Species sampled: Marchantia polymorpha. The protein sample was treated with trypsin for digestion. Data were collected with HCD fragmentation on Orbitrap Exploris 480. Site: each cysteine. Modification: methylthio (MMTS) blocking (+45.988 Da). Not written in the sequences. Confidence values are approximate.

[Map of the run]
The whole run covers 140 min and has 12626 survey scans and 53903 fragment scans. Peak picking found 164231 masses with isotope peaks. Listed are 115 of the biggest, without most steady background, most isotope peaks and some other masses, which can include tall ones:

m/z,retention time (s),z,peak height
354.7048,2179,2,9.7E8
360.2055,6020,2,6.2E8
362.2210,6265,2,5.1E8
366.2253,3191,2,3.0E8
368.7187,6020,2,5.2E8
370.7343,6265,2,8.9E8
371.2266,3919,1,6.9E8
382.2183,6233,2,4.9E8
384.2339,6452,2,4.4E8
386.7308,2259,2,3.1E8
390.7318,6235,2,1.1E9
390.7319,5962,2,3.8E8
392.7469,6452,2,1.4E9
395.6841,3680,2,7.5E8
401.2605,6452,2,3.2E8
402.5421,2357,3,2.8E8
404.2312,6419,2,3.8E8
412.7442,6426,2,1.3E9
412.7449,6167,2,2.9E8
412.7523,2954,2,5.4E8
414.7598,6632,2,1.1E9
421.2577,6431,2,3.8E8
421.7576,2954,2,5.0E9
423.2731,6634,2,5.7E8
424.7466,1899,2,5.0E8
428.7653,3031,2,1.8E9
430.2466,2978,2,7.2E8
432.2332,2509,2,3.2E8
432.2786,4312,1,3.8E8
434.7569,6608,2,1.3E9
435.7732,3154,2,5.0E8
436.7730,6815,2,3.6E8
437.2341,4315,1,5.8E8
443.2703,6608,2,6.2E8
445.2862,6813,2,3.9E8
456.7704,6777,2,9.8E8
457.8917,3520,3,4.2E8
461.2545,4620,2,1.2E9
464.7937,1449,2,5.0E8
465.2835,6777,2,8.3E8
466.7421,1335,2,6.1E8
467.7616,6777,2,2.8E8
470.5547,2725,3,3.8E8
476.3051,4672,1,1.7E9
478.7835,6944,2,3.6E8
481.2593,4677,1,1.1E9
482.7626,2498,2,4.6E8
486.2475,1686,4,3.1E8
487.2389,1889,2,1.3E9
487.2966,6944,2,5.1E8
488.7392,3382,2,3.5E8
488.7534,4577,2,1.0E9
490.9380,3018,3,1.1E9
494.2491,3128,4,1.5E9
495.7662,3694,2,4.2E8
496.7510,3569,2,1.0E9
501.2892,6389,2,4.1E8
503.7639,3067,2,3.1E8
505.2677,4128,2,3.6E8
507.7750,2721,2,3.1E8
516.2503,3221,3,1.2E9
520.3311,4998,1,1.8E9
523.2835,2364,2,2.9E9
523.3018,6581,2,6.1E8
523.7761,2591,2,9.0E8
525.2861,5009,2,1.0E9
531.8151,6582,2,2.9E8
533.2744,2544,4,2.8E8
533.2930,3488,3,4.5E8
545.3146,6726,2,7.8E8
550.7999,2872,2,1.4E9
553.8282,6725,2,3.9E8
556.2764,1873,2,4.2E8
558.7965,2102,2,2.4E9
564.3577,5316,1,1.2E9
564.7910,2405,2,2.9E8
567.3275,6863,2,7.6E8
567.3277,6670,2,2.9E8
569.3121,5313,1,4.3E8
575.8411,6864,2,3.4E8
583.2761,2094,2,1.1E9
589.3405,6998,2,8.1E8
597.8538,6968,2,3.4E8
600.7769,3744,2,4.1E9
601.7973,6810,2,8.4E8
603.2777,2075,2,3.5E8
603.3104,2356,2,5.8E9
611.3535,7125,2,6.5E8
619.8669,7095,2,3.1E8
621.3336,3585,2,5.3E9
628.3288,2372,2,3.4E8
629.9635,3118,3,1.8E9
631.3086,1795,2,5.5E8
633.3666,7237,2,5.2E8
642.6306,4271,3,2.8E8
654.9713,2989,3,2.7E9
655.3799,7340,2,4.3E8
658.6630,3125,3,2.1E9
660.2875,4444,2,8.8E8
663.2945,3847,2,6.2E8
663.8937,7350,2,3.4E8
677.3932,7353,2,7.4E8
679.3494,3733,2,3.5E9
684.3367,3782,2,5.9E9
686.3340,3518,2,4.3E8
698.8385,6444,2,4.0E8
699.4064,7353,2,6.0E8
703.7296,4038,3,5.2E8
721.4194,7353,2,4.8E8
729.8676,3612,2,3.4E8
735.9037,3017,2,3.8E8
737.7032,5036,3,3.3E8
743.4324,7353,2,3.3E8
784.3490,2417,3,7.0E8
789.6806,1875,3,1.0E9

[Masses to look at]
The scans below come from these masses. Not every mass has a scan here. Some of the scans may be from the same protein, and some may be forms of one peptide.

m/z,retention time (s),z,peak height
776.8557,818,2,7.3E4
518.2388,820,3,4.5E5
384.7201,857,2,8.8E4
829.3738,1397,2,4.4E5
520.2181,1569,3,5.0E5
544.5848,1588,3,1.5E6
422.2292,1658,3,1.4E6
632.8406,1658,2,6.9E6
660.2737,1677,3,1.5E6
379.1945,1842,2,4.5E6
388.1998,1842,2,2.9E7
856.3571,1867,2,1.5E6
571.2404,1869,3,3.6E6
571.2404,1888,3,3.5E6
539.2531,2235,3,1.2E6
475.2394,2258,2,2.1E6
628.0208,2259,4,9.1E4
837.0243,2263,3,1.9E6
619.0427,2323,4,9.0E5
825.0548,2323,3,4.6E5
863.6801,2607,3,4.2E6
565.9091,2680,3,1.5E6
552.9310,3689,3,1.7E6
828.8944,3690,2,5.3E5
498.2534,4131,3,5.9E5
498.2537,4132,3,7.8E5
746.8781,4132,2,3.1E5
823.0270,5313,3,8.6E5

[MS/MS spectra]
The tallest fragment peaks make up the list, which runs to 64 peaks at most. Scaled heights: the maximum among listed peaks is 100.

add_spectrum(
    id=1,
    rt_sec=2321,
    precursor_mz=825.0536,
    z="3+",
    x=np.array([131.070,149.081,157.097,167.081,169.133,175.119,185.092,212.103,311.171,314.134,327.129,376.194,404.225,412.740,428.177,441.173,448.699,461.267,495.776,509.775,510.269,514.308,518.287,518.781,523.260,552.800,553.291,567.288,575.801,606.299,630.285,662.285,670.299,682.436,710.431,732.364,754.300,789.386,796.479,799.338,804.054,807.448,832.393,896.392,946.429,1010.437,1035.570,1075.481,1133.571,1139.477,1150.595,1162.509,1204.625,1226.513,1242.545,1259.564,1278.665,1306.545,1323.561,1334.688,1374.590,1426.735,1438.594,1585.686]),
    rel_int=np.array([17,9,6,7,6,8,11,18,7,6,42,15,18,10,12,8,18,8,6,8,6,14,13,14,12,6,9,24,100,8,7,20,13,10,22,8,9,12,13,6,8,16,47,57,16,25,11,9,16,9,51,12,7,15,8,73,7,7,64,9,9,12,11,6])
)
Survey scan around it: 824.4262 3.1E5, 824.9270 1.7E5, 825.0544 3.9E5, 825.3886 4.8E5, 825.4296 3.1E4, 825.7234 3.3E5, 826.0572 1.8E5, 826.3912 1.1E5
Peak annotations: y1+ 175.119, y4+ 376.194, y5+ 523.260, y6+ 670.299, y7+ 799.338, y8+ 896.392, y8++ 448.699, y9+ 1010.437, y10+ 1139.477, y11+ 1226.513, y12+ 1323.561, y12++ 662.285, y13+ 1438.594, b5+ 514.308, b7+ 710.431, b8++ 412.740, b9++ 461.267, b10+ 1035.570, b10++ 518.287, b11+ 1150.595, b11++ 575.801, b13+ 1334.688, b14++ 732.364, b15++ 789.386, y6-CH4SO+ 606.299, y8-CH4SO+ 832.393, y10-CH4SO+ 1075.481, y11-CH4SO+ 1162.509, y12-CH4SO+ 1259.564, y12-NH3+ 1306.545, y12-CH4SO++ 630.285, y13-CH4SO+ 1374.590, y15-CH4SO+ 1585.686, b8-NH3+ 807.448, b8-NH3++ 404.225, b10-NH3++ 509.775, b11-NH3+ 1133.571, b11-NH3++ 567.288, a7+ 682.436, int PS-CO 157.097, int PS-H2O 167.081, int PS 185.092, int NP 212.103, int PVN 311.171, int PSE 314.134, int PND 327.129, int PSEN 428.177, int NPND 441.173
Proposed peptide: TGR(me)GKPVNPNDPSENPEM(ox)FGGSR
Reliability: 0.50
Other possibilities: TGRGK(me)PVNPNDPSENPEM(ox)FGGSR (0.35)
The fragments leave the site open.

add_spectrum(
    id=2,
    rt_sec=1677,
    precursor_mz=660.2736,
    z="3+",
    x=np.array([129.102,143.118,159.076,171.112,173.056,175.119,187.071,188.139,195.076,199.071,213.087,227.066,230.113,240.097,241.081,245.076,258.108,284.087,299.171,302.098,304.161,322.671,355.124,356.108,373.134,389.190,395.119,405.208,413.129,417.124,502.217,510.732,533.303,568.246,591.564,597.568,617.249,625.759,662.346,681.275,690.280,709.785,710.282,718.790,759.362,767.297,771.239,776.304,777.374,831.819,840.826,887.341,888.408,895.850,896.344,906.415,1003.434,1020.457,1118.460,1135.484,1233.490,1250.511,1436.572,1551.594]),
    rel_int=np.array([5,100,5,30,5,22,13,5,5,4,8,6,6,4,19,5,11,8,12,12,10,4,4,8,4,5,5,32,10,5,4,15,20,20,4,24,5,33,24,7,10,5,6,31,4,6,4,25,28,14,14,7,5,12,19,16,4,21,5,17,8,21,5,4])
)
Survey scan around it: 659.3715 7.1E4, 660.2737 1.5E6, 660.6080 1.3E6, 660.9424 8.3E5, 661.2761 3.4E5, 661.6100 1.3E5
Peak annotations: y1+ 175.119, y2+ 304.161, y3+ 405.208, y4+ 533.303, y5+ 662.346, y6+ 777.374, y6++ 389.190, y7+ 906.415, y8+ 1020.457, y8++ 510.732, y9+ 1135.484, y9++ 568.246, y10+ 1250.511, y10++ 625.759, y11++ 690.280, y12+ 1436.572, y12++ 718.790, y13+ 1551.594, y13++ 776.304, y14++ 840.826, b2+ 171.112, b3+ 299.171, y5-H2O++ 322.671, y6-H2O+ 759.362, y7-H2O+ 888.408, y8-NH3+ 1003.434, y8-NH3++ 502.217, y9-NH3+ 1118.460, y10-NH3+ 1233.490, y10-NH3++ 617.249, y11-H2O++ 681.275, y12-H2O++ 709.785, y12-NH3++ 710.282, y13-H2O++ 767.297, y14-H2O++ 831.819, y15-H2O++ 895.850, y15-NH3++ 896.344, a2+ 143.118, int GE-CO 159.076, int DG 173.056, int GE 187.071, int ED-H2O 227.066, int QE-CO 230.113, int QE-H2O 240.097, int ED 245.076, int QE 258.108, int EDG-H2O 284.087, int EDG 302.098, int QED-H2O 355.124, int QED 373.134, int DGED 417.124
Proposed peptide: GLQEDGEDDNEDEKTER
Reliability: 0.99
Other possibilities: none found

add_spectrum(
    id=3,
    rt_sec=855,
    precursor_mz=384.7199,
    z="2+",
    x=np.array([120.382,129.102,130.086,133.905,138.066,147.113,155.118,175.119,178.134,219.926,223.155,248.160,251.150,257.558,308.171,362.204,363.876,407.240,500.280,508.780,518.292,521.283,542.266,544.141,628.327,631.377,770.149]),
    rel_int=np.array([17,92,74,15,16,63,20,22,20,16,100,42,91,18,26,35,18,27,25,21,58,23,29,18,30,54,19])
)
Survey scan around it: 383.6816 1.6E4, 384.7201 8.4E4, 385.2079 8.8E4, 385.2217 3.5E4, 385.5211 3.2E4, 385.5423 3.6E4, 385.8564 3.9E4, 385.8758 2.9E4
Peak annotations: y1+ 147.113, y2+ 248.160, y3+ 362.204, y5+ 518.292, y6+ 631.377, b2+ 251.150, b3+ 308.171, b4+ 407.240, b5+ 521.283, y1-H2O+ 129.102, y1-NH3+ 130.086, y5-H2O+ 500.280, a2+ 223.155
Proposed peptide: HLGVNTK
Reliability: 0.99
Other possibilities: none found

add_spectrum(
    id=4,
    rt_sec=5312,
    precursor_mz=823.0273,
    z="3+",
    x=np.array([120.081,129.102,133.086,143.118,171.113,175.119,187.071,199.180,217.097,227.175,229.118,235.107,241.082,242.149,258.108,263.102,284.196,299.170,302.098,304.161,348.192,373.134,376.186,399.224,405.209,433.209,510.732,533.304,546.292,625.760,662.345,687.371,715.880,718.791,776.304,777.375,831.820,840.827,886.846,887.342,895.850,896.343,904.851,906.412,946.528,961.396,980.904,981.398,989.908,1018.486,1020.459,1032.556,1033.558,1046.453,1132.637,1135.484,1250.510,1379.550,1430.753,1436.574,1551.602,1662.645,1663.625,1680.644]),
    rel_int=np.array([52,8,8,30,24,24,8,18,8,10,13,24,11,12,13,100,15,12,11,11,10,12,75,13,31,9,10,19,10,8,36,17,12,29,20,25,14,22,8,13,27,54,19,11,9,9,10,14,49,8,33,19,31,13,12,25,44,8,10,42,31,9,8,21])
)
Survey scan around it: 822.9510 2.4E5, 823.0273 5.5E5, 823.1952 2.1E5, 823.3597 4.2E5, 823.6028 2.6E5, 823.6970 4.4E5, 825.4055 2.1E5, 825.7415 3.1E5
Relative to scan 2, the neutral mass is about 488.26 Da heavier. Shared peaks include scan 2's y9+, y10+, y10++, y12+, y12++, y13+, y13++ and y14++.
Peak annotations: y1+ 175.119, y2+ 304.161, y3+ 405.209, y4+ 533.304, y5+ 662.345, y6+ 777.375, y7+ 906.412, y8+ 1020.459, y8++ 510.732, y9+ 1135.484, y10+ 1250.510, y10++ 625.760, y11+ 1379.550, y12+ 1436.574, y12++ 718.791, y13+ 1551.602, y13++ 776.304, y14+ 1680.644, y14++ 840.827, y15++ 904.851, y16++ 961.396, y17++ 989.908, y18++ 1046.453, b2+ 263.102, b3+ 376.186, b5+ 546.292, y14-H2O+ 1662.645, y14-NH3+ 1663.625, y14-H2O++ 831.820, y15-H2O++ 895.850, y15-NH3++ 896.343, y17-H2O++ 980.904, y17-NH3++ 981.398, a2+ 235.107, a3+ 348.192, int LG-CO 143.118, int LG 171.113, int GE 187.071, int LL-CO 199.180, int LL 227.175, int DL 229.118, int LQ 242.149, int QE 258.108, int LLG 284.196, int GLQ 299.170, int EDG 302.098, int QED 373.134, int DLLG 399.224, immonium F 120.081
Proposed peptide: FDLLGLQEDGEDDNEDEKTER
Reliability: 0.99
Other possibilities: none found

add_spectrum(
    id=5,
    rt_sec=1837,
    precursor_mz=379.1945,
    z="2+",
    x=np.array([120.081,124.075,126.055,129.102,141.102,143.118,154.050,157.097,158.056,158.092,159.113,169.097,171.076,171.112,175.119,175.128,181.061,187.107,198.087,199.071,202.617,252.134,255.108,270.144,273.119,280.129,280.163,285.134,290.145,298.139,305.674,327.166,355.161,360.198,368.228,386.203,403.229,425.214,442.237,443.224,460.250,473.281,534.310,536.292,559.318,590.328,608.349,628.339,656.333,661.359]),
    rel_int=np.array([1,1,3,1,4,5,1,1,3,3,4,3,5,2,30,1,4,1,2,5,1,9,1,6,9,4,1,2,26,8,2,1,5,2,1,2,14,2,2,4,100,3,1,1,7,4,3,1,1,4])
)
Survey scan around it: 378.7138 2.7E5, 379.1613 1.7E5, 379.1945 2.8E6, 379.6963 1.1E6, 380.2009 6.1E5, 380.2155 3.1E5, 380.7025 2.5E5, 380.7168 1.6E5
Peak annotations: y1+ 175.119, y2+ 290.145, y3+ 403.229, y4+ 460.250, y5+ 559.318, y5++ 280.163, y6+ 628.339, b2+ 199.071, b3+ 298.139, b4+ 355.161, y1-NH3+ 158.092, y2-NH3+ 273.119, y3-NH3+ 386.203, y4-H2O+ 442.237, y4-NH3+ 443.224, b2-H2O+ 181.061, b3-H2O+ 280.129, a2+ 171.076, a3+ 270.144, a4+ 327.166, int VG-CO 129.102, int S(-h2o)V-CO 141.102, int GL-CO 143.118, int VG 157.097, int S(-h2o)V 169.097, int GL 171.112
Proposed peptide: ES(-h2o)VGLDR
Reliability: 0.75
Other possibilities: E(-h2o)SVGLDR (0.15)
The fragments leave the site open.

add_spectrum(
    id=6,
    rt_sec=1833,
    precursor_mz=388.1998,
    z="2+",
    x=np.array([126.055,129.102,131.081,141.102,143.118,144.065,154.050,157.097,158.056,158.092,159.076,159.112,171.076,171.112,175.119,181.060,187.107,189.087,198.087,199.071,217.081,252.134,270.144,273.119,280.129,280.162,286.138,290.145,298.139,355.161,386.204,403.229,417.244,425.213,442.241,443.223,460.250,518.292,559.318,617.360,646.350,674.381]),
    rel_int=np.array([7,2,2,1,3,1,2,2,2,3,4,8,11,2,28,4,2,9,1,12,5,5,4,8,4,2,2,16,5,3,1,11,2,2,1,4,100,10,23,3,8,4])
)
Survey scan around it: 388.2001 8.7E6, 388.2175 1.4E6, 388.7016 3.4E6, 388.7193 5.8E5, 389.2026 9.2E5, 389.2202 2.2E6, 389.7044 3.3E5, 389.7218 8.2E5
Peak annotations: y1+ 175.119, y2+ 290.145, y3+ 403.229, y4+ 460.250, y5+ 559.318, y5++ 280.162, y6+ 646.350, b2+ 217.081, y1-NH3+ 158.092, y2-NH3+ 273.119, y3-NH3+ 386.204, y4-H2O+ 442.241, y4-NH3+ 443.223, b2-H2O+ 199.071, b3-H2O+ 298.139, b4-H2O+ 355.161, a2+ 189.087, int VG-CO 129.102, int GL-CO 143.118, int VG 157.097, int SV-CO 159.112, int GL 171.112, int SV 187.107, int GLD 286.138
Proposed peptide: ESVGLDR
Reliability: 0.98
Other possibilities: none found

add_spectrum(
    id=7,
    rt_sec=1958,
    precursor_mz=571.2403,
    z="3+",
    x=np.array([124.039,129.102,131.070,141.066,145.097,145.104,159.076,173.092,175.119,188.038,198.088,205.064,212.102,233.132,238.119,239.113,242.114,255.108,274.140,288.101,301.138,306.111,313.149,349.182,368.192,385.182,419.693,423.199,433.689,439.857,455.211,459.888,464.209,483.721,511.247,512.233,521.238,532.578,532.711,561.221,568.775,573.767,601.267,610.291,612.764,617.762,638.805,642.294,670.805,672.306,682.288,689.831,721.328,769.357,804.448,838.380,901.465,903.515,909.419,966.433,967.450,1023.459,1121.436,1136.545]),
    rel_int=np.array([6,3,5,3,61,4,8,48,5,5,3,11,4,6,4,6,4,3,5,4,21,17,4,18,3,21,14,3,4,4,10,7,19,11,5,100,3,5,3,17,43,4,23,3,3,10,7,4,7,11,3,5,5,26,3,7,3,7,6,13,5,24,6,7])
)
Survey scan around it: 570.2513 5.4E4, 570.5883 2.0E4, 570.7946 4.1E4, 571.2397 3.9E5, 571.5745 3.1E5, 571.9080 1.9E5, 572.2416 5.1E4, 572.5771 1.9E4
Peak annotations: y1+ 175.119, y3+ 349.182, y4+ 464.209, y5+ 601.267, y5++ 301.138, y6+ 672.306, y7+ 769.357, y7++ 385.182, y10++ 532.711, y11+ 1121.436, y11++ 561.221, y12++ 617.762, b2+ 173.092, b3+ 274.140, y8-H3PO4+ 838.380, y8-H3PO4++ 419.693, y9-H3PO4+ 909.419, y9-H3PO4++ 455.211, y10-H3PO4+ 966.433, y10-H3PO4++ 483.721, y11-H3PO4+ 1023.459, y11-H3PO4++ 512.233, y12-H3PO4+ 1136.545, y12-H3PO4++ 568.775, y13-H3PO4++ 642.294, y14-H3PO4++ 670.805, y15-H3PO4++ 721.328, b4-H2O+ 313.149, a2+ 145.097, int TG-H2O 141.066, int TG 159.076, int GM(ox) 205.064, int TGM(ox)-H2O 288.101, int TGM(ox) 306.111
Proposed peptide: TATGM(ox)LGGAS(ph)PAHDSSR
Reliability: 0.99
Other possibilities: none found

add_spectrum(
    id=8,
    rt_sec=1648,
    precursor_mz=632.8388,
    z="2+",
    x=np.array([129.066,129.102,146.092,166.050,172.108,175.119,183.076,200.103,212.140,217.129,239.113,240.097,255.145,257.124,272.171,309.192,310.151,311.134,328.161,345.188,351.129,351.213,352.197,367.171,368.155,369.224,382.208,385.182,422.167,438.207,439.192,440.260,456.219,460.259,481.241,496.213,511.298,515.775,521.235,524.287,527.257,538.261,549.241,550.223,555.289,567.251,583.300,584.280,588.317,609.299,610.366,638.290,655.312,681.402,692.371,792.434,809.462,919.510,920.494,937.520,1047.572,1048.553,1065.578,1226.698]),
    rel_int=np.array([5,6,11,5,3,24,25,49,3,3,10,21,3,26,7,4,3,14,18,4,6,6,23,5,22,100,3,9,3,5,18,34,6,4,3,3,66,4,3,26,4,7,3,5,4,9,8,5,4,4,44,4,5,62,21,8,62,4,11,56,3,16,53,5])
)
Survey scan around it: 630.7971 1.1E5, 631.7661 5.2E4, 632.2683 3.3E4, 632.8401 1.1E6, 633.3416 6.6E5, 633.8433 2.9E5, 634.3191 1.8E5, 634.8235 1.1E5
Peak annotations: y1+ 175.119, y2+ 272.171, y3+ 369.224, y4+ 440.260, y5+ 511.298, y6+ 610.366, y7+ 681.402, y8+ 809.462, y9+ 937.520, y10+ 1065.578, b2+ 200.103, b3+ 328.161, b4+ 456.219, b5+ 584.280, b6+ 655.312, y2-NH3+ 255.145, y3-H2O+ 351.213, y3-NH3+ 352.197, y8-NH3+ 792.434, y9-NH3+ 920.494, y10-NH3+ 1048.553, b2-NH3+ 183.076, b3-H2O+ 310.151, b3-NH3+ 311.134, b4-H2O+ 438.207, b4-NH3+ 439.192, b5-NH3+ 567.251, b6-NH3+ 638.290, a2+ 172.108, int QQ 257.124, int QQQ 385.182
Proposed peptide: AQQQQAVAAPPR
Reliability: 0.99
Other possibilities: none found

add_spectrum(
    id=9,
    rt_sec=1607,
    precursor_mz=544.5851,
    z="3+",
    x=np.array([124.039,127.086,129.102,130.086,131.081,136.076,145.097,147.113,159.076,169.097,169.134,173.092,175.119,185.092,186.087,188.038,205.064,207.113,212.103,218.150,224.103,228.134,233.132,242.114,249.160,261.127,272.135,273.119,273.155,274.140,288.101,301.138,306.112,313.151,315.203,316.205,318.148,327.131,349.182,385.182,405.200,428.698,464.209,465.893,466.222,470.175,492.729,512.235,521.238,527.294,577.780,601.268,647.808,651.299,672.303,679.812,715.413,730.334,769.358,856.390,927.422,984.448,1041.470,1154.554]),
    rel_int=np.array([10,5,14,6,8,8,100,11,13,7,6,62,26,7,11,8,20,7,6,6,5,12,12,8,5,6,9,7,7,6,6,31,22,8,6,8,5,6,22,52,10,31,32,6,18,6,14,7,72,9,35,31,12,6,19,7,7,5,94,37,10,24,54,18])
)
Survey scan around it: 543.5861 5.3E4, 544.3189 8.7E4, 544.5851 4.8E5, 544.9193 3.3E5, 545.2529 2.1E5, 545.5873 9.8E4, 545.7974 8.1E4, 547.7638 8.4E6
Relative to scan 7, this peptide measures about 79.97 Da lighter. Recurring here: scan 7's y1+, y3+, y4+, y5+, y5++, y6+, y7+ and y7++. Moved by the same mass, divided by the ion's charge: scan 7's y10++ to 492.729, y11+ to 1041.470, y11++ to 521.238, y12++ to 577.780.
Peak annotations: y1+ 175.119, y3+ 349.182, y4+ 464.209, y5+ 601.268, y5++ 301.138, y6+ 672.303, y7+ 769.358, y7++ 385.182, y8+ 856.390, y8++ 428.698, y9+ 927.422, y10+ 984.448, y10++ 492.729, y11+ 1041.470, y11++ 521.238, y12+ 1154.554, y12++ 577.780, y13++ 651.299, y14++ 679.812, y15++ 730.334, b2+ 173.092, b3+ 274.140, y11-H2O++ 512.235, y14-CH4SO++ 647.808, b4-H2O+ 313.151, a2+ 145.097, int TG-CO 131.081, int TG 159.076, int PA 169.097, int SP 185.092, int GGA 186.087, int GM(ox) 205.064, int LGG 228.134, int M(ox)L-CO 233.132, int M(ox)L 261.127, int GGAS 273.119, int TGM(ox)-H2O 288.101, int TGM(ox) 306.112, int GM(ox)L 318.148
Proposed peptide: TATGM(ox)LGGASPAHDSSR
Reliability: 0.99
Other possibilities: none found

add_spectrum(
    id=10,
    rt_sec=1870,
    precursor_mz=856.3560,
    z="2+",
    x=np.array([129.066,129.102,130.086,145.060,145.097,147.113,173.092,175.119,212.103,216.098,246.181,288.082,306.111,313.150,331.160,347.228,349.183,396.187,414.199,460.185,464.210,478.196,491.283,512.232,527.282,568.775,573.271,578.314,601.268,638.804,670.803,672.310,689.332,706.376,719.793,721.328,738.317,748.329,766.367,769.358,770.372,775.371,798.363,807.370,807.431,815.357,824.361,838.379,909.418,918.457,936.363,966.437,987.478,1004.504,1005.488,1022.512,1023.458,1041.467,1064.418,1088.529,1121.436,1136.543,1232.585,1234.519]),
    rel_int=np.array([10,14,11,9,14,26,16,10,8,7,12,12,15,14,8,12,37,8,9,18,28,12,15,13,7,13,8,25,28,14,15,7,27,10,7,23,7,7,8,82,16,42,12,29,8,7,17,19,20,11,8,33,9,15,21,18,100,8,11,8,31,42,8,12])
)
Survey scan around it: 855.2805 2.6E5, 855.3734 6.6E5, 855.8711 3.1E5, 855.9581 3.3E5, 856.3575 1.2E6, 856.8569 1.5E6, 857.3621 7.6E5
The same neutral mass as scan 7, at another charge. Shared peaks include that scan's b2+, y1+, y3+, y4+, y5+, y6+, y7+ and y11+.
Peak annotations: y1+ 175.119, y3+ 349.183, y4+ 464.210, y5+ 601.268, y6+ 672.310, y7+ 769.358, y8+ 936.363, y10+ 1064.418, y11+ 1121.436, y12+ 1234.519, y14++ 719.793, b2+ 173.092, b4+ 331.160, b5+ 478.196, y8-H3PO4+ 838.379, y9-H3PO4+ 909.418, y10-H3PO4+ 966.437, y11-H3PO4+ 1023.458, y11-H3PO4++ 512.232, y12-H3PO4+ 1136.543, y12-H3PO4++ 568.775, y14-H3PO4++ 670.803, y15-H3PO4++ 721.328, b4-H2O+ 313.150, b5-CH4SO+ 414.199, b5-H2O+ 460.185, b6-CH4SO+ 527.282, b6-H2O+ 573.271, a2+ 145.097, precursor-H3PO4++ 807.370, precursor-CH4SO++ 824.361, int GA 129.066, int TGM(ox) 306.111
Proposed peptide: TATGM(ox)LGGAS(ph)PAHDSSR
Reliability: 0.99
Other possibilities: none found

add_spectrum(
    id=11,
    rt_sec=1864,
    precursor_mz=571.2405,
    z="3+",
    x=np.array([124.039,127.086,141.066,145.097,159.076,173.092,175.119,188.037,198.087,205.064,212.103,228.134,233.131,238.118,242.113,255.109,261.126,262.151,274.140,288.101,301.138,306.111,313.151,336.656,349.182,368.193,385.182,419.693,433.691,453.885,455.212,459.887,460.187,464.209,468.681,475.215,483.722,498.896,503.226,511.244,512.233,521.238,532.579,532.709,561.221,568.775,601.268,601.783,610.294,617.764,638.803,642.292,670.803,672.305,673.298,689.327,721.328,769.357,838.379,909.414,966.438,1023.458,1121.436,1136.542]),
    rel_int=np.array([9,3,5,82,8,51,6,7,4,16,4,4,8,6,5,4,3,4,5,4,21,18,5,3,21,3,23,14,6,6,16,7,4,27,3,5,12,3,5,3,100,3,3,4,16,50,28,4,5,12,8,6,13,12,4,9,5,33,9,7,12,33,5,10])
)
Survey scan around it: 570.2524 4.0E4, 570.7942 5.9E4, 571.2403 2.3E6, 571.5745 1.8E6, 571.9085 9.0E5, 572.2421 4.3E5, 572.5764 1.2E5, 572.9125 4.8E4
Same precursor as scan 7, but 2 min earlier. Shared peaks include scan 7's y5++, y6+, y7+, y7++, y10++, y11+, y11++ and y12++.
Peak annotations: y1+ 175.119, y2+ 262.151, y3+ 349.182, y4+ 464.209, y5+ 601.268, y5++ 301.138, y6+ 672.305, y6++ 336.656, y7+ 769.357, y7++ 385.182, y8++ 468.681, y10++ 532.709, y11+ 1121.436, y11++ 561.221, y12++ 617.764, b2+ 173.092, b3+ 274.140, y8-H3PO4+ 838.379, y8-H3PO4++ 419.693, y9-H3PO4+ 909.414, y9-H3PO4++ 455.212, y10-H3PO4+ 966.438, y10-H3PO4++ 483.722, y11-H3PO4+ 1023.458, y11-H3PO4++ 512.233, y12-H3PO4+ 1136.542, y12-H3PO4++ 568.775, y13-H3PO4++ 642.292, y14-H3PO4++ 670.803, y15-H3PO4++ 721.328, b4-H2O+ 313.151, b5-H2O+ 460.187, a2+ 145.097, int TG-H2O 141.066, int TG 159.076, int GM(ox) 205.064, int LGG 228.134, int M(ox)L-CO 233.131, int M(ox)L 261.126, int TGM(ox)-H2O 288.101, int TGM(ox) 306.111
Proposed peptide: TATGM(ox)LGGAS(ph)PAHDSSR
Reliability: 0.99
Other possibilities: none found

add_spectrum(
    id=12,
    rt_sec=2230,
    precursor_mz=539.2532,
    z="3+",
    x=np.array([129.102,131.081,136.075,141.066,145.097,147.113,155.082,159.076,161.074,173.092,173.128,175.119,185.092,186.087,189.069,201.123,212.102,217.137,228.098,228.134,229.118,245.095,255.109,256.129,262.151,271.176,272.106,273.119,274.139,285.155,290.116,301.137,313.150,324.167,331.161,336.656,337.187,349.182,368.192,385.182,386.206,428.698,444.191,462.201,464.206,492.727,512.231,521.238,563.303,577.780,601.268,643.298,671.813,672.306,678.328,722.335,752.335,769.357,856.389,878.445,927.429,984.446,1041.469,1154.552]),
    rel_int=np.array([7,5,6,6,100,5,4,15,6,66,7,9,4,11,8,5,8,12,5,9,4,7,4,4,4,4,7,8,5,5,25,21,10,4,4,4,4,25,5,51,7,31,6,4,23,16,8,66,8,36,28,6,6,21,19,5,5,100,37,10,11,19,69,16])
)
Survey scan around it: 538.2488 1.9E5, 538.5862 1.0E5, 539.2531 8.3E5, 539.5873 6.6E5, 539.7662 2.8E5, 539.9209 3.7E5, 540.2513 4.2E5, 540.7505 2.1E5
Compared with scan 9, this peptide measures about 16.00 Da lighter. Recurring here: scan 9's y8++, y9+, y10+, y10++, y11+, y11++, y12+ and y12++. Shifted by that mass, divided by the ion's charge: scan 9's y13++ to 643.298, y14++ to 671.813, y15++ to 722.335.
Peak annotations: y1+ 175.119, y2+ 262.151, y3+ 349.182, y4+ 464.206, y5+ 601.268, y5++ 301.137, y6+ 672.306, y6++ 336.656, y7+ 769.357, y7++ 385.182, y8+ 856.389, y8++ 428.698, y9+ 927.429, y10+ 984.446, y10++ 492.727, y11+ 1041.469, y11++ 521.238, y12+ 1154.552, y12++ 577.780, y13++ 643.298, y14++ 671.813, y15++ 722.335, b2+ 173.092, b3+ 274.139, b4+ 331.161, b5+ 462.201, y7-NH3+ 752.335, y11-H2O++ 512.231, b2-H2O+ 155.082, b3-H2O+ 256.129, b4-H2O+ 313.150, b5-H2O+ 444.191, a2+ 145.097, int TG-CO 131.081, int TG-H2O 141.066, int TG 159.076, int GM-CO 161.074, int SP 185.092, int GGA 186.087, int GM 189.069, int LGG 228.134, int TGM-H2O 272.106, int GGAS 273.119, int TGM 290.116
Proposed peptide: TATGMLGGASPAHDSSR
Reliability: 0.99
Other possibilities: none found

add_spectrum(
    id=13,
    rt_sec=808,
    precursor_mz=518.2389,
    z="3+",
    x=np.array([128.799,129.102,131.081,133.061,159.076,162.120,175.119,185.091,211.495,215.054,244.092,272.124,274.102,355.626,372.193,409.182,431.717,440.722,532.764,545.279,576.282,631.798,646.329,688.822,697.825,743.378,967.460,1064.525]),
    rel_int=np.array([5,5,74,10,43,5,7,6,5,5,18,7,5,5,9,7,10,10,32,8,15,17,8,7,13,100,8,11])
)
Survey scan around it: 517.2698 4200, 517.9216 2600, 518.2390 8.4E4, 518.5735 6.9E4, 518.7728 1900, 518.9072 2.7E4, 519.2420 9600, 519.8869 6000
Peak annotations: y1+ 175.119, y5+ 545.279, y6+ 646.329, y7+ 743.378, y7++ 372.193, y8++ 440.722, y9+ 967.460, y10+ 1064.525, y10++ 532.764, y11++ 576.282, y13++ 697.825, b2+ 159.076, b3+ 274.102, y8-H2O++ 431.717, y12-NH3++ 631.798, y13-H2O++ 688.822, a2+ 131.081, int SP 185.091, int DQ 244.092, int SPS 272.124, int SPSH 409.182
Proposed peptide: SADQSPSHPTGNQAR
Reliability: 0.99
Other possibilities: none found

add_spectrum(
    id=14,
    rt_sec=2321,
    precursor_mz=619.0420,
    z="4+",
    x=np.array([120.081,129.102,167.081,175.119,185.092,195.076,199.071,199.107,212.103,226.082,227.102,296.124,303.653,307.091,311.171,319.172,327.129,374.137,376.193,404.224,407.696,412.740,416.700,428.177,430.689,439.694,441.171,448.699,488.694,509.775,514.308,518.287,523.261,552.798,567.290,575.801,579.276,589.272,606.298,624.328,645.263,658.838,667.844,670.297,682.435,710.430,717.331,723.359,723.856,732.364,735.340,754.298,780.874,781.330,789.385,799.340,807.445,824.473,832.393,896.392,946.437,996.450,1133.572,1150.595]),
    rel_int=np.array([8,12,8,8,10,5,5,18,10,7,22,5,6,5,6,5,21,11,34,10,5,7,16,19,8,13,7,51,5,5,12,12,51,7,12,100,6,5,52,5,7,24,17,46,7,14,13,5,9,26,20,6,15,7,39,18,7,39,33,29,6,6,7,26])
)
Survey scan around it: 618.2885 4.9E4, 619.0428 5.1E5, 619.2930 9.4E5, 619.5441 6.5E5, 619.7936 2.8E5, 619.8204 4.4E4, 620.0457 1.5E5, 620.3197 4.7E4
Peak annotations: y1+ 175.119, y3+ 319.172, y4+ 376.193, y5+ 523.261, y6+ 670.297, y7+ 799.340, y8+ 896.392, y8++ 448.699, b5+ 514.308, b7+ 710.430, b8+ 824.473, b8++ 412.740, b10++ 518.287, b11+ 1150.595, b11++ 575.801, b12++ 624.328, b13++ 667.844, b14++ 732.364, b15++ 789.385, y6-CH4SO+ 606.298, y7-CH4SO+ 735.340, y7-H2O+ 781.330, y8-CH4SO+ 832.393, y8-CH4SO++ 416.700, y8-H2O++ 439.694, y9-CH4SO+ 946.437, b8-NH3+ 807.445, b8-NH3++ 404.224, b10-NH3++ 509.775, b11-NH3+ 1133.572, b11-NH3++ 567.290, b13-H2O++ 658.838, b14-H2O++ 723.359, b14-NH3++ 723.856, b15-NH3++ 780.874, a7+ 682.435, int PS-H2O 167.081, int PS 185.092, int PE-CO 199.107, int NP 212.103, int PE 227.102, int PVN 311.171, int PND 327.129, int PEM(ox) 374.137, int PSEN 428.177, int NPND 441.171, immonium F 120.081
Proposed peptide: TGR(me)GKPVNPNDPSENPEM(ox)FGGSR
Reliability: 0.50
Other possibilities: TGRGK(me)PVNPNDPSENPEM(ox)FGGSR (0.40)
The fragments leave the site open.

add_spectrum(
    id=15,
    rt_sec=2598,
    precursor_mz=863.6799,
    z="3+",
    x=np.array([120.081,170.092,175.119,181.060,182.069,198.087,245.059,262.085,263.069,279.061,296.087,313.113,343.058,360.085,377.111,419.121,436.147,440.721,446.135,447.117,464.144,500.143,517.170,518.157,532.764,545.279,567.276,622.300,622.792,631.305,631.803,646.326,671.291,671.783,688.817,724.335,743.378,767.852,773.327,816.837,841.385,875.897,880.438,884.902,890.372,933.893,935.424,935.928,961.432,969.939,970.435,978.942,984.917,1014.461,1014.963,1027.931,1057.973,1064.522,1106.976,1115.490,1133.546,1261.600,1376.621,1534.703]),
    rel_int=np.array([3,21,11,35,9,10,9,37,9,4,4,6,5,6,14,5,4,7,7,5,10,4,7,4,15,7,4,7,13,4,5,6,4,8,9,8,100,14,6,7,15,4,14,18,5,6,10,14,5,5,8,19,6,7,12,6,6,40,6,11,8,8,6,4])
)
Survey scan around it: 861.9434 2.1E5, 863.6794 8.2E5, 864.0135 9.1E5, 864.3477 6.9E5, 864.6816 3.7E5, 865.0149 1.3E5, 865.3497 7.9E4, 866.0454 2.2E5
Relative to scan 13, this peptide measures about 1036.32 Da heavier. Recurring here: that scan's y1+, y5+, y6+, y7+, y8++, y10+ and y10++. Shifted by that mass, divided by the ion's charge: scan 13's y7++ to 890.372 (y16++ here).
Peak annotations: y1+ 175.119, y5+ 545.279, y6+ 646.326, y7+ 743.378, y8+ 880.438, y8++ 440.721, y10+ 1064.522, y10++ 532.764, y14++ 773.327, y15++ 816.837, y16++ 890.372, y17++ 933.893, y19++ 1027.931, b2+ 262.085, b3+ 377.111, b4+ 464.144, y11-H3PO4+ 1133.546, y11-H3PO4++ 567.276, y12-H3PO4+ 1261.600, y12-H3PO4++ 631.305, y12-H2O++ 671.291, y12-NH3++ 671.783, y13-H3PO4+ 1376.621, y13-H3PO4++ 688.817, y14-H3PO4++ 724.335, y15-H3PO4+ 1534.703, y15-H3PO4++ 767.852, y16-H3PO4++ 841.385, y17-H3PO4++ 884.902, y18-H3PO4++ 935.424, y19-H3PO4++ 978.942, y20-H3PO4++ 1014.461, y21-H3PO4++ 1057.973, y22-H3PO4++ 1115.490, b2-CH4SO+ 198.087, b2-NH3+ 245.059, b3-CH4SO+ 313.113, b3-NH3+ 360.085, b4-H2O+ 446.135, b4-NH3+ 447.117, b5-H2O+ 517.170, b5-NH3+ 518.157, a4+ 436.147, int M(ox)D 263.069, immonium F 120.081, y12-H3PO4++ isotope 631.803, y18-H3PO4++ isotope 935.928, y20-H3PO4++ isotope 1014.963
Proposed peptide: NM(ox)DSASTSFSADQS(ph)PSHPTGNQAR
Reliability: 0.99
Other possibilities: none found

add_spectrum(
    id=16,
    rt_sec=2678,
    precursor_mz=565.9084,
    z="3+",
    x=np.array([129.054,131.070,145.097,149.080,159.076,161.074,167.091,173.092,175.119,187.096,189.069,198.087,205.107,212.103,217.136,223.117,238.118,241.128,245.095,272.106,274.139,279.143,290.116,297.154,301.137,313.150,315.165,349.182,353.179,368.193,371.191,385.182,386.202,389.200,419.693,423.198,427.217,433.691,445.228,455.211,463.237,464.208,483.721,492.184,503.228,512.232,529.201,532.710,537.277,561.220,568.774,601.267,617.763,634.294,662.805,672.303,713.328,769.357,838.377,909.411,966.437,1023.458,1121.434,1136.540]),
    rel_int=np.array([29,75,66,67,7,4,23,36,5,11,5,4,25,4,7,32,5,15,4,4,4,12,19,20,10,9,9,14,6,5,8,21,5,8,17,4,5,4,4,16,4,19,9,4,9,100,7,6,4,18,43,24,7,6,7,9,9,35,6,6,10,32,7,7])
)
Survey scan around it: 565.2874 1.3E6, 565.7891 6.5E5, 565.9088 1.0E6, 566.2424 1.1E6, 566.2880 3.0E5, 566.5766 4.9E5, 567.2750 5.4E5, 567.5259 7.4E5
Relative to scan 10, this peptide measures about 15.99 Da lighter. The peaks in common include scan 10's b2+, y1+, y3+, y4+, y5+, y6+, y7+ and y11+.
Peak annotations: y1+ 175.119, y3+ 349.182, y4+ 464.208, y5+ 601.267, y5++ 301.137, y6+ 672.303, y7+ 769.357, y7++ 385.182, y10++ 532.710, y11+ 1121.434, y11++ 561.220, y12++ 617.763, b2+ 173.092, b3+ 274.139, y8-H3PO4+ 838.377, y8-H3PO4++ 419.693, y9-H3PO4+ 909.411, y9-H3PO4++ 455.211, y10-H3PO4+ 966.437, y10-H3PO4++ 483.721, y11-H3PO4+ 1023.458, y11-H3PO4++ 512.232, y12-H3PO4+ 1136.540, y12-H3PO4++ 568.774, y13-H3PO4++ 634.294, y14-H3PO4++ 662.805, y15-H3PO4++ 713.328, b4-H2O+ 313.150, a2+ 145.097, int TG 159.076, int GM-CO 161.074, int GM 189.069, int TGM-H2O 272.106, int TGM 290.116
Proposed peptide: TATGMLGGAS(ph)PAHDSSR
Reliability: 0.99
Other possibilities: none found

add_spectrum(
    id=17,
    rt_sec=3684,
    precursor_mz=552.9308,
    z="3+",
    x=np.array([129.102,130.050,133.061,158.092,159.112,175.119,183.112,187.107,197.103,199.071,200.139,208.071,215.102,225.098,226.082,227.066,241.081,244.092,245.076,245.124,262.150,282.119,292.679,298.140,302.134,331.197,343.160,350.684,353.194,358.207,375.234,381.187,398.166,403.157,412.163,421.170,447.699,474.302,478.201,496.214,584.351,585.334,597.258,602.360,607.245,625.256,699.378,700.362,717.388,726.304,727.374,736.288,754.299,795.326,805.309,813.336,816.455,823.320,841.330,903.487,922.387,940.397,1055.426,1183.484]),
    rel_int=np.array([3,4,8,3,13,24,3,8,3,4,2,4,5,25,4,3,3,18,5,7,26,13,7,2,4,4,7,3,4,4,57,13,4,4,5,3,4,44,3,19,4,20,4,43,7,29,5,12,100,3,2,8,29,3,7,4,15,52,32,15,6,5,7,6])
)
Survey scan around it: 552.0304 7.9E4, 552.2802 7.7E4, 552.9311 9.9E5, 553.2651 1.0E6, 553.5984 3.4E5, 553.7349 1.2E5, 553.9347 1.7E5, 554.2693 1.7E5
Peak annotations: y1+ 175.119, y2+ 262.150, y3+ 375.234, y4+ 474.302, y5+ 602.360, y6+ 717.388, y7+ 816.455, y8+ 903.487, b2+ 225.098, b3+ 282.119, b4+ 381.187, b5+ 496.214, b6+ 625.256, b7+ 754.299, b8+ 841.330, b8++ 421.170, b9+ 940.397, b10+ 1055.426, b11+ 1183.484, y1-NH3+ 158.092, y2-NH3+ 245.124, y3-NH3+ 358.207, y5-H2O+ 584.351, y5-NH3+ 585.334, y5-H2O++ 292.679, y6-H2O+ 699.378, y6-NH3+ 700.362, y6-NH3++ 350.684, b5-H2O+ 478.201, b6-H2O+ 607.245, b7-H2O+ 736.288, b8-H2O+ 823.320, b8-H2O++ 412.163, b9-H2O+ 922.387, a2+ 197.103, a4+ 353.194, a6+ 597.258, a7+ 726.304, a8+ 813.336, int SV-CO 159.112, int SV 187.107, int VD 215.102, int DE-H2O 227.066, int DQ 244.092, int DE 245.076, int SVD 302.134, int VDQ 343.160
Proposed peptide: SHGVDEESVDQVLSR
Reliability: 0.99
Other possibilities: none found

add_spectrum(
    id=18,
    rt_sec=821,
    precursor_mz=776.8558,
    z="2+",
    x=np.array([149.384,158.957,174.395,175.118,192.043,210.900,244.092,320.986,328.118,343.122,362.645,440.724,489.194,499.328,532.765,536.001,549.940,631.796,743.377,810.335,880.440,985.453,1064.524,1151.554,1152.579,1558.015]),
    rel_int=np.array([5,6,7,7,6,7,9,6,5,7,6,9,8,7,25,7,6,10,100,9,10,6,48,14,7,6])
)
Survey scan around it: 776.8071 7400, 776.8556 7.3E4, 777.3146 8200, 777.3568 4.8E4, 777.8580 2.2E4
The same neutral mass as scan 13, in a different charge state and at about the same time. The peaks in common include that scan's y1+, y7+, y8++, y10+ and y10++.
Peak annotations: y1+ 175.118, y7+ 743.377, y8+ 880.440, y8++ 440.724, y10+ 1064.524, y10++ 532.765, y11+ 1151.554, b5+ 489.194, b8+ 810.335, y12-NH3++ 631.796, int DQ 244.092
Proposed peptide: SADQSPSHPTGNQAR
Reliability: 0.90
Other possibilities: none found

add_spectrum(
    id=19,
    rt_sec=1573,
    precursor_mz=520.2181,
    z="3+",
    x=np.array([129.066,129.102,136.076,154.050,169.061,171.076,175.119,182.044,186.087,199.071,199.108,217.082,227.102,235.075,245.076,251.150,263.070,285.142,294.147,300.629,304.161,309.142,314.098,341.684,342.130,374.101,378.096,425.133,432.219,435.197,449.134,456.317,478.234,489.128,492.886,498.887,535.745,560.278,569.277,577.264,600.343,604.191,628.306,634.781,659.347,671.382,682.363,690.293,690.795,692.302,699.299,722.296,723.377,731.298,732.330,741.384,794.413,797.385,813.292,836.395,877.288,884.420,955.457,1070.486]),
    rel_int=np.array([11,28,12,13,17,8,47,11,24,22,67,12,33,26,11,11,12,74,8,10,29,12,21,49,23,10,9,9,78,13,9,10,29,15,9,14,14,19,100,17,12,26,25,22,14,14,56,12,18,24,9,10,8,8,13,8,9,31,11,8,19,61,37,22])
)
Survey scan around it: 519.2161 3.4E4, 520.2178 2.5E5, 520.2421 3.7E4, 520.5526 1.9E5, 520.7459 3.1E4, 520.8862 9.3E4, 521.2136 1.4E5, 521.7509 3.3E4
Peak annotations: y1+ 175.119, y2+ 304.161, y3+ 432.219, y4+ 569.277, y4++ 285.142, y5+ 682.363, y5++ 341.684, y6+ 797.385, y7+ 884.420, y8+ 955.457, y8++ 478.234, y9+ 1070.486, y9++ 535.745, y12++ 731.298, b2+ 227.102, b3+ 342.130, b5+ 604.191, b8+ 877.288, y12-CH4SO++ 699.299, y12-H2O++ 722.296, b8-CH4SO+ 813.292, a2+ 199.108, precursor-CH4SO+++ 498.887, int ED-CO 217.082, int DM(ox)-CO 235.075, int ED 245.076, int LH 251.150, int DM(ox) 263.070, int DM(ox)D 378.096, int DM(ox)DA 449.134
Proposed peptide: PEDM(ox)DASDLHQER
Reliability: 0.99
Other possibilities: none found

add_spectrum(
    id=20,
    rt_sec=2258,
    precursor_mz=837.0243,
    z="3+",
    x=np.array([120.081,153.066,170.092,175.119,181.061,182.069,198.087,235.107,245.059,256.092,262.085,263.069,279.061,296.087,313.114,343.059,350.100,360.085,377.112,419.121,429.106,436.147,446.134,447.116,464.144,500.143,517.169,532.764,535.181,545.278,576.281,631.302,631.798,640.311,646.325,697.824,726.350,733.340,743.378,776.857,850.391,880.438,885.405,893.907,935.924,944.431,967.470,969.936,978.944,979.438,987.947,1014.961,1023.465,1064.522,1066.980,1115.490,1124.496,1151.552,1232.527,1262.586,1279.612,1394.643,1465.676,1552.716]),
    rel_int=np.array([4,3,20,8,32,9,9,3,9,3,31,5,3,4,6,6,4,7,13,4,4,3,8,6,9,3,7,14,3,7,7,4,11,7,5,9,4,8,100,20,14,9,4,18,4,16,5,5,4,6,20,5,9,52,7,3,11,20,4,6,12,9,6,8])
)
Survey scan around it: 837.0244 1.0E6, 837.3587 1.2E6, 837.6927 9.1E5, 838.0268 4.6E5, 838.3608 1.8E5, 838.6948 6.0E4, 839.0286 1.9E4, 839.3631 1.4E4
Relative to scan 15, the neutral mass is about 79.97 Da lighter. Recurring here: scan 15's b4+, y1+, y5+, y6+, y7+, y8+, y10+ and y10++. Moved by the same mass, divided by the ion's charge: that scan's y14++ to 733.340, y15++ to 776.857, y16++ to 850.391, y17++ to 893.907, y19++ to 987.947.
Peak annotations: y1+ 175.119, y5+ 545.278, y6+ 646.325, y7+ 743.378, y8+ 880.438, y9+ 967.470, y10+ 1064.522, y10++ 532.764, y11+ 1151.552, y11++ 576.281, y12+ 1279.612, y12++ 640.311, y13+ 1394.643, y13++ 697.824, y14+ 1465.676, y14++ 733.340, y15+ 1552.716, y15++ 776.857, y16++ 850.391, y17++ 893.907, y18++ 944.431, y19++ 987.947, y20++ 1023.465, y21++ 1066.980, y22++ 1124.496, b2+ 262.085, b3+ 377.112, b4+ 464.144, b5+ 535.181, y7-NH3+ 726.350, y12-NH3+ 1262.586, y12-H2O++ 631.302, y12-NH3++ 631.798, y18-NH3++ 935.924, y19-H2O++ 978.944, y19-NH3++ 979.438, y20-NH3++ 1014.961, y22-H2O++ 1115.490, b2-CH4SO+ 198.087, b2-NH3+ 245.059, b3-CH4SO+ 313.114, b3-NH3+ 360.085, b4-H2O+ 446.134, b4-NH3+ 447.116, b5-H2O+ 517.169, a4+ 436.147, int SF 235.107, int M(ox)D 263.069, int M(ox)DS 350.100, immonium F 120.081
Proposed peptide: NM(ox)DSASTSFSADQSPSHPTGNQAR
Reliability: 0.99
Other possibilities: none found

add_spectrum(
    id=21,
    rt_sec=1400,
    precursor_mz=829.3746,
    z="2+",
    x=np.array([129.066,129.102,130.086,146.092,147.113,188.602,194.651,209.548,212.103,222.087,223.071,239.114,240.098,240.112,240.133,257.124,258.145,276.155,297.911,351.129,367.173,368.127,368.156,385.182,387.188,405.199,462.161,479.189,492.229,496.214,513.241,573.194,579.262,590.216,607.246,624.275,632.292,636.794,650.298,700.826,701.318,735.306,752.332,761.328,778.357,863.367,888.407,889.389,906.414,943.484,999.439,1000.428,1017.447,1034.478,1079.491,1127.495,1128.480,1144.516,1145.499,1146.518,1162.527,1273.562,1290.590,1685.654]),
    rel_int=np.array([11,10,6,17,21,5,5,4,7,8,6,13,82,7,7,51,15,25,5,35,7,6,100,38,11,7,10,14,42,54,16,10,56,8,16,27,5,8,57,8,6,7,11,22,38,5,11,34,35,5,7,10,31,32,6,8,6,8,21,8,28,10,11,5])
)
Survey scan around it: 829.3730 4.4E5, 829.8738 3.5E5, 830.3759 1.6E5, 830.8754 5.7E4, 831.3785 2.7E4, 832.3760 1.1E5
Peak annotations: y1+ 147.113, y2+ 276.155, y3+ 405.199, y4+ 492.229, y5+ 579.262, y6+ 650.298, y7+ 778.357, y8+ 906.414, y9+ 1034.478, y10+ 1162.527, y11+ 1290.590, b2+ 240.098, b3+ 368.156, b4+ 496.214, b5+ 624.275, b6+ 752.332, b9+ 1079.491, y1-H2O+ 129.102, y1-NH3+ 130.086, y2-H2O+ 258.145, y3-H2O+ 387.188, y6-H2O+ 632.292, y7-NH3+ 761.328, y8-H2O+ 888.407, y8-NH3+ 889.389, y9-NH3+ 1017.447, y10-H2O+ 1144.516, y10-NH3+ 1145.499, y11-NH3+ 1273.562, y11-H2O++ 636.794, y12-H2O++ 700.826, y12-NH3++ 701.318, b2-H2O+ 222.087, b2-NH3+ 223.071, b3-NH3+ 351.129, b4-NH3+ 479.189, b5-NH3+ 607.246, b6-NH3+ 735.306, b7-NH3+ 863.367, a2+ 212.103, int QQ 257.124, int QQQ 385.182, int QQQQ 513.241
Proposed peptide: (pyro)-QQQQQQQQASSEEK
Reliability: 0.99
Other possibilities: none found

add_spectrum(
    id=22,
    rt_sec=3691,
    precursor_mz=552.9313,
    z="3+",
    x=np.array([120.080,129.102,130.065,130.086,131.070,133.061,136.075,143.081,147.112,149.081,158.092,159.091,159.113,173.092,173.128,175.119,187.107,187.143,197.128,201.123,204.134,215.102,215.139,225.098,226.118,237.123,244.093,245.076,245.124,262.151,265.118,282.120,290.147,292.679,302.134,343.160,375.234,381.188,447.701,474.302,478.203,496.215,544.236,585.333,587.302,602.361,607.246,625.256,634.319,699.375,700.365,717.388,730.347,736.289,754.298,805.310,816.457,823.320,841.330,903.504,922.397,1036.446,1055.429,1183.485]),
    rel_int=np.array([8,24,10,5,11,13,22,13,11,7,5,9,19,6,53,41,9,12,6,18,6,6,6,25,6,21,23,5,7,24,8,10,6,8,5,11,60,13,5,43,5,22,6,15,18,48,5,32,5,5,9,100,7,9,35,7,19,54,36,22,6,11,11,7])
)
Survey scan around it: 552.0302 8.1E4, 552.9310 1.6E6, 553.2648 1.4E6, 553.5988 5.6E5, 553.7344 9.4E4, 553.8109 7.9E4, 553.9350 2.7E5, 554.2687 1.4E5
Same precursor as scan 17 and at about the same time. Shared peaks include scan 17's b11+, y1+, y2+, y3+, y4+, y5+, y6+ and y7+.
Peak annotations: y1+ 175.119, y2+ 262.151, y3+ 375.234, y4+ 474.302, y5+ 602.361, y6+ 717.388, y7+ 816.457, b2+ 225.098, b3+ 282.120, b4+ 381.188, b5+ 496.215, b6+ 625.256, b7+ 754.298, b8+ 841.330, b10+ 1055.429, b11+ 1183.485, y1-NH3+ 158.092, y2-NH3+ 245.124, y5-NH3+ 585.333, y5-H2O++ 292.679, y6-H2O+ 699.375, y6-NH3+ 700.365, b5-H2O+ 478.203, b6-H2O+ 607.246, b7-H2O+ 736.289, b8-H2O+ 823.320, b9-H2O+ 922.397, int SV-CO 159.113, int LS-CO 173.128, int SV 187.107, int LS 201.123, int VD 215.102, int DQ 244.093, int DE 245.076, int SVD 302.134, int VDQ 343.160
Proposed peptide: SHGVDEESVDQVLSR
Reliability: 0.99
Other possibilities: none found

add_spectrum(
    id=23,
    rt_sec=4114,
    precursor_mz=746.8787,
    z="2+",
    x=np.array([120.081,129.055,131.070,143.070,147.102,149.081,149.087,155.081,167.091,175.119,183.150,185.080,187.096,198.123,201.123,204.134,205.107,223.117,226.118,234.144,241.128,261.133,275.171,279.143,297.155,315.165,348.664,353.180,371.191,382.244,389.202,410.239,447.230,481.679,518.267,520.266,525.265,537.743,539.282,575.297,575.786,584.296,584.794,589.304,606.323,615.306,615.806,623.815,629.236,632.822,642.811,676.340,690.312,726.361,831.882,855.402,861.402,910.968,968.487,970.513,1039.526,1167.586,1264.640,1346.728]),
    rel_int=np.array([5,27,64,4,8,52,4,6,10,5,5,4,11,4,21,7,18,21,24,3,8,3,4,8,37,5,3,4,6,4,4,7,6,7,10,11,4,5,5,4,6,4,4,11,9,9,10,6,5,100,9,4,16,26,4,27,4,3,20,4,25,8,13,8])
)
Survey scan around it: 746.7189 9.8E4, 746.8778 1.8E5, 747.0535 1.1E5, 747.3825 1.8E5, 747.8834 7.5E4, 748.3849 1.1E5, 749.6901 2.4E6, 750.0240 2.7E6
Peak annotations: y1+ 175.119, y4+ 447.230, y5+ 518.267, y6+ 589.304, y7+ 726.361, y8+ 855.402, y9+ 968.487, y10+ 1039.526, y10++ 520.266, y11+ 1167.586, y11++ 584.296, y12+ 1264.640, y12++ 632.822, b5+ 525.265, y11-NH3++ 575.786, y12-H2O++ 623.815, a2+ 201.123, int PQA 297.155, int IPQA 410.239, int PQAIE 539.282, int PQAIEH 676.340, y11++ isotope 584.794
Proposed peptide: DIPQAIEHAASQGR
Reliability: 0.99
Other possibilities: none found

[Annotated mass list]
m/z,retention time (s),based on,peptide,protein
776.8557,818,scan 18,SADQSPSHPTGNQAR,RIN4 pathogenic type III effector avirulence factor Avr cleavage site domain-containing protein (A0A176WMZ1)
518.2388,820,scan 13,SADQSPSHPTGNQAR,RIN4 pathogenic type III effector avirulence factor Avr cleavage site domain-containing protein (A0A176WMZ1)
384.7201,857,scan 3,HLGVNTK,Transcription factor 25 (A0AAF6AUK2)
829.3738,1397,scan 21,(pyro)-QQQQQQQQASSEEK,Transcription factor 25 (A0AAF6AUK2)
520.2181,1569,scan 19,PEDM(ox)DASDLHQER,RIN4 pathogenic type III effector avirulence factor Avr cleavage site domain-containing protein (A0A176WMZ1)
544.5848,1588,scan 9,TATGM(ox)LGGASPAHDSSR,RIN4 pathogenic type III effector avirulence factor Avr cleavage site domain-containing protein (A0A176WMZ1)
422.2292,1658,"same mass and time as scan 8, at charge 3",AQQQQAVAAPPR,RIN4 pathogenic type III effector avirulence factor Avr cleavage site domain-containing protein (A0A176WMZ1)
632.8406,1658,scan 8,AQQQQAVAAPPR,RIN4 pathogenic type III effector avirulence factor Avr cleavage site domain-containing protein (A0A176WMZ1)
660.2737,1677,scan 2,GLQEDGEDDNEDEKTER,Transcription factor 25 (A0AAF6AUK2)
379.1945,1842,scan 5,ES(-h2o)VGLDR (site uncertain),RIN4 pathogenic type III effector avirulence factor Avr cleavage site domain-containing protein (A0A176WMZ1)
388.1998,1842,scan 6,ESVGLDR,RIN4 pathogenic type III effector avirulence factor Avr cleavage site domain-containing protein (A0A176WMZ1)
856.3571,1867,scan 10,TATGM(ox)LGGAS(ph)PAHDSSR,RIN4 pathogenic type III effector avirulence factor Avr cleavage site domain-containing protein (A0A176WMZ1)
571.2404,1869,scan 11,TATGM(ox)LGGAS(ph)PAHDSSR,RIN4 pathogenic type III effector avirulence factor Avr cleavage site domain-containing protein (A0A176WMZ1)
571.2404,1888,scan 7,TATGM(ox)LGGAS(ph)PAHDSSR,RIN4 pathogenic type III effector avirulence factor Avr cleavage site domain-containing protein (A0A176WMZ1)
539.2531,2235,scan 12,TATGMLGGASPAHDSSR,RIN4 pathogenic type III effector avirulence factor Avr cleavage site domain-containing protein (A0A176WMZ1)
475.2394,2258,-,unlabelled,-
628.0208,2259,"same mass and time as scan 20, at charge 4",NM(ox)DSASTSFSADQSPSHPTGNQAR,RIN4 pathogenic type III effector avirulence factor Avr cleavage site domain-containing protein (A0A176WMZ1)
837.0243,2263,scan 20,NM(ox)DSASTSFSADQSPSHPTGNQAR,RIN4 pathogenic type III effector avirulence factor Avr cleavage site domain-containing protein (A0A176WMZ1)
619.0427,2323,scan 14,TGR(me)GKPVNPNDPSENPEM(ox)FGGSR (site uncertain),RIN4 pathogenic type III effector avirulence factor Avr cleavage site domain-containing protein (A0A176WMZ1)
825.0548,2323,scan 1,TGR(me)GKPVNPNDPSENPEM(ox)FGGSR (site uncertain),RIN4 pathogenic type III effector avirulence factor Avr cleavage site domain-containing protein (A0A176WMZ1)
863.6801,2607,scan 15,NM(ox)DSASTSFSADQS(ph)PSHPTGNQAR,RIN4 pathogenic type III effector avirulence factor Avr cleavage site domain-containing protein (A0A176WMZ1)
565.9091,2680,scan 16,TATGMLGGAS(ph)PAHDSSR,RIN4 pathogenic type III effector avirulence factor Avr cleavage site domain-containing protein (A0A176WMZ1)
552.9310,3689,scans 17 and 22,SHGVDEESVDQVLSR,Transcription factor 25 (A0AAF6AUK2)
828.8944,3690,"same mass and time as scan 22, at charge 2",SHGVDEESVDQVLSR,Transcription factor 25 (A0AAF6AUK2)
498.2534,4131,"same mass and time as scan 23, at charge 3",DIPQAIEHAASQGR,Transcription factor 25 (A0AAF6AUK2)
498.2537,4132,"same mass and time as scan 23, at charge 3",DIPQAIEHAASQGR,Transcription factor 25 (A0AAF6AUK2)
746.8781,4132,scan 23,DIPQAIEHAASQGR,Transcription factor 25 (A0AAF6AUK2)
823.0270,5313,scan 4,FDLLGLQEDGEDDNEDEKTER,Transcription factor 25 (A0AAF6AUK2)

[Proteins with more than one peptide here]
- Scans 1, 5, 6, 7, 8, 9, 10, 11, 12, 13, 14, 15, 16, 18, 19 and 20: 7 peptides of RIN4 pathogenic type III effector avirulence factor Avr cleavage site domain-containing protein (AXG93_4689s1490, A0A176WMZ1). These scans cover residues 30-52, 68-80, 93-104, 149-179 and 181-197 of its 425 residues.
- Scans 2, 3, 4, 17, 21, 22 and 23: 6 peptides of Transcription factor 25 (Mp_1g26590, A0AAF6AUK2). These scans cover residues 42-62, 96-124, 155-161 and 604-617 of its 666 residues.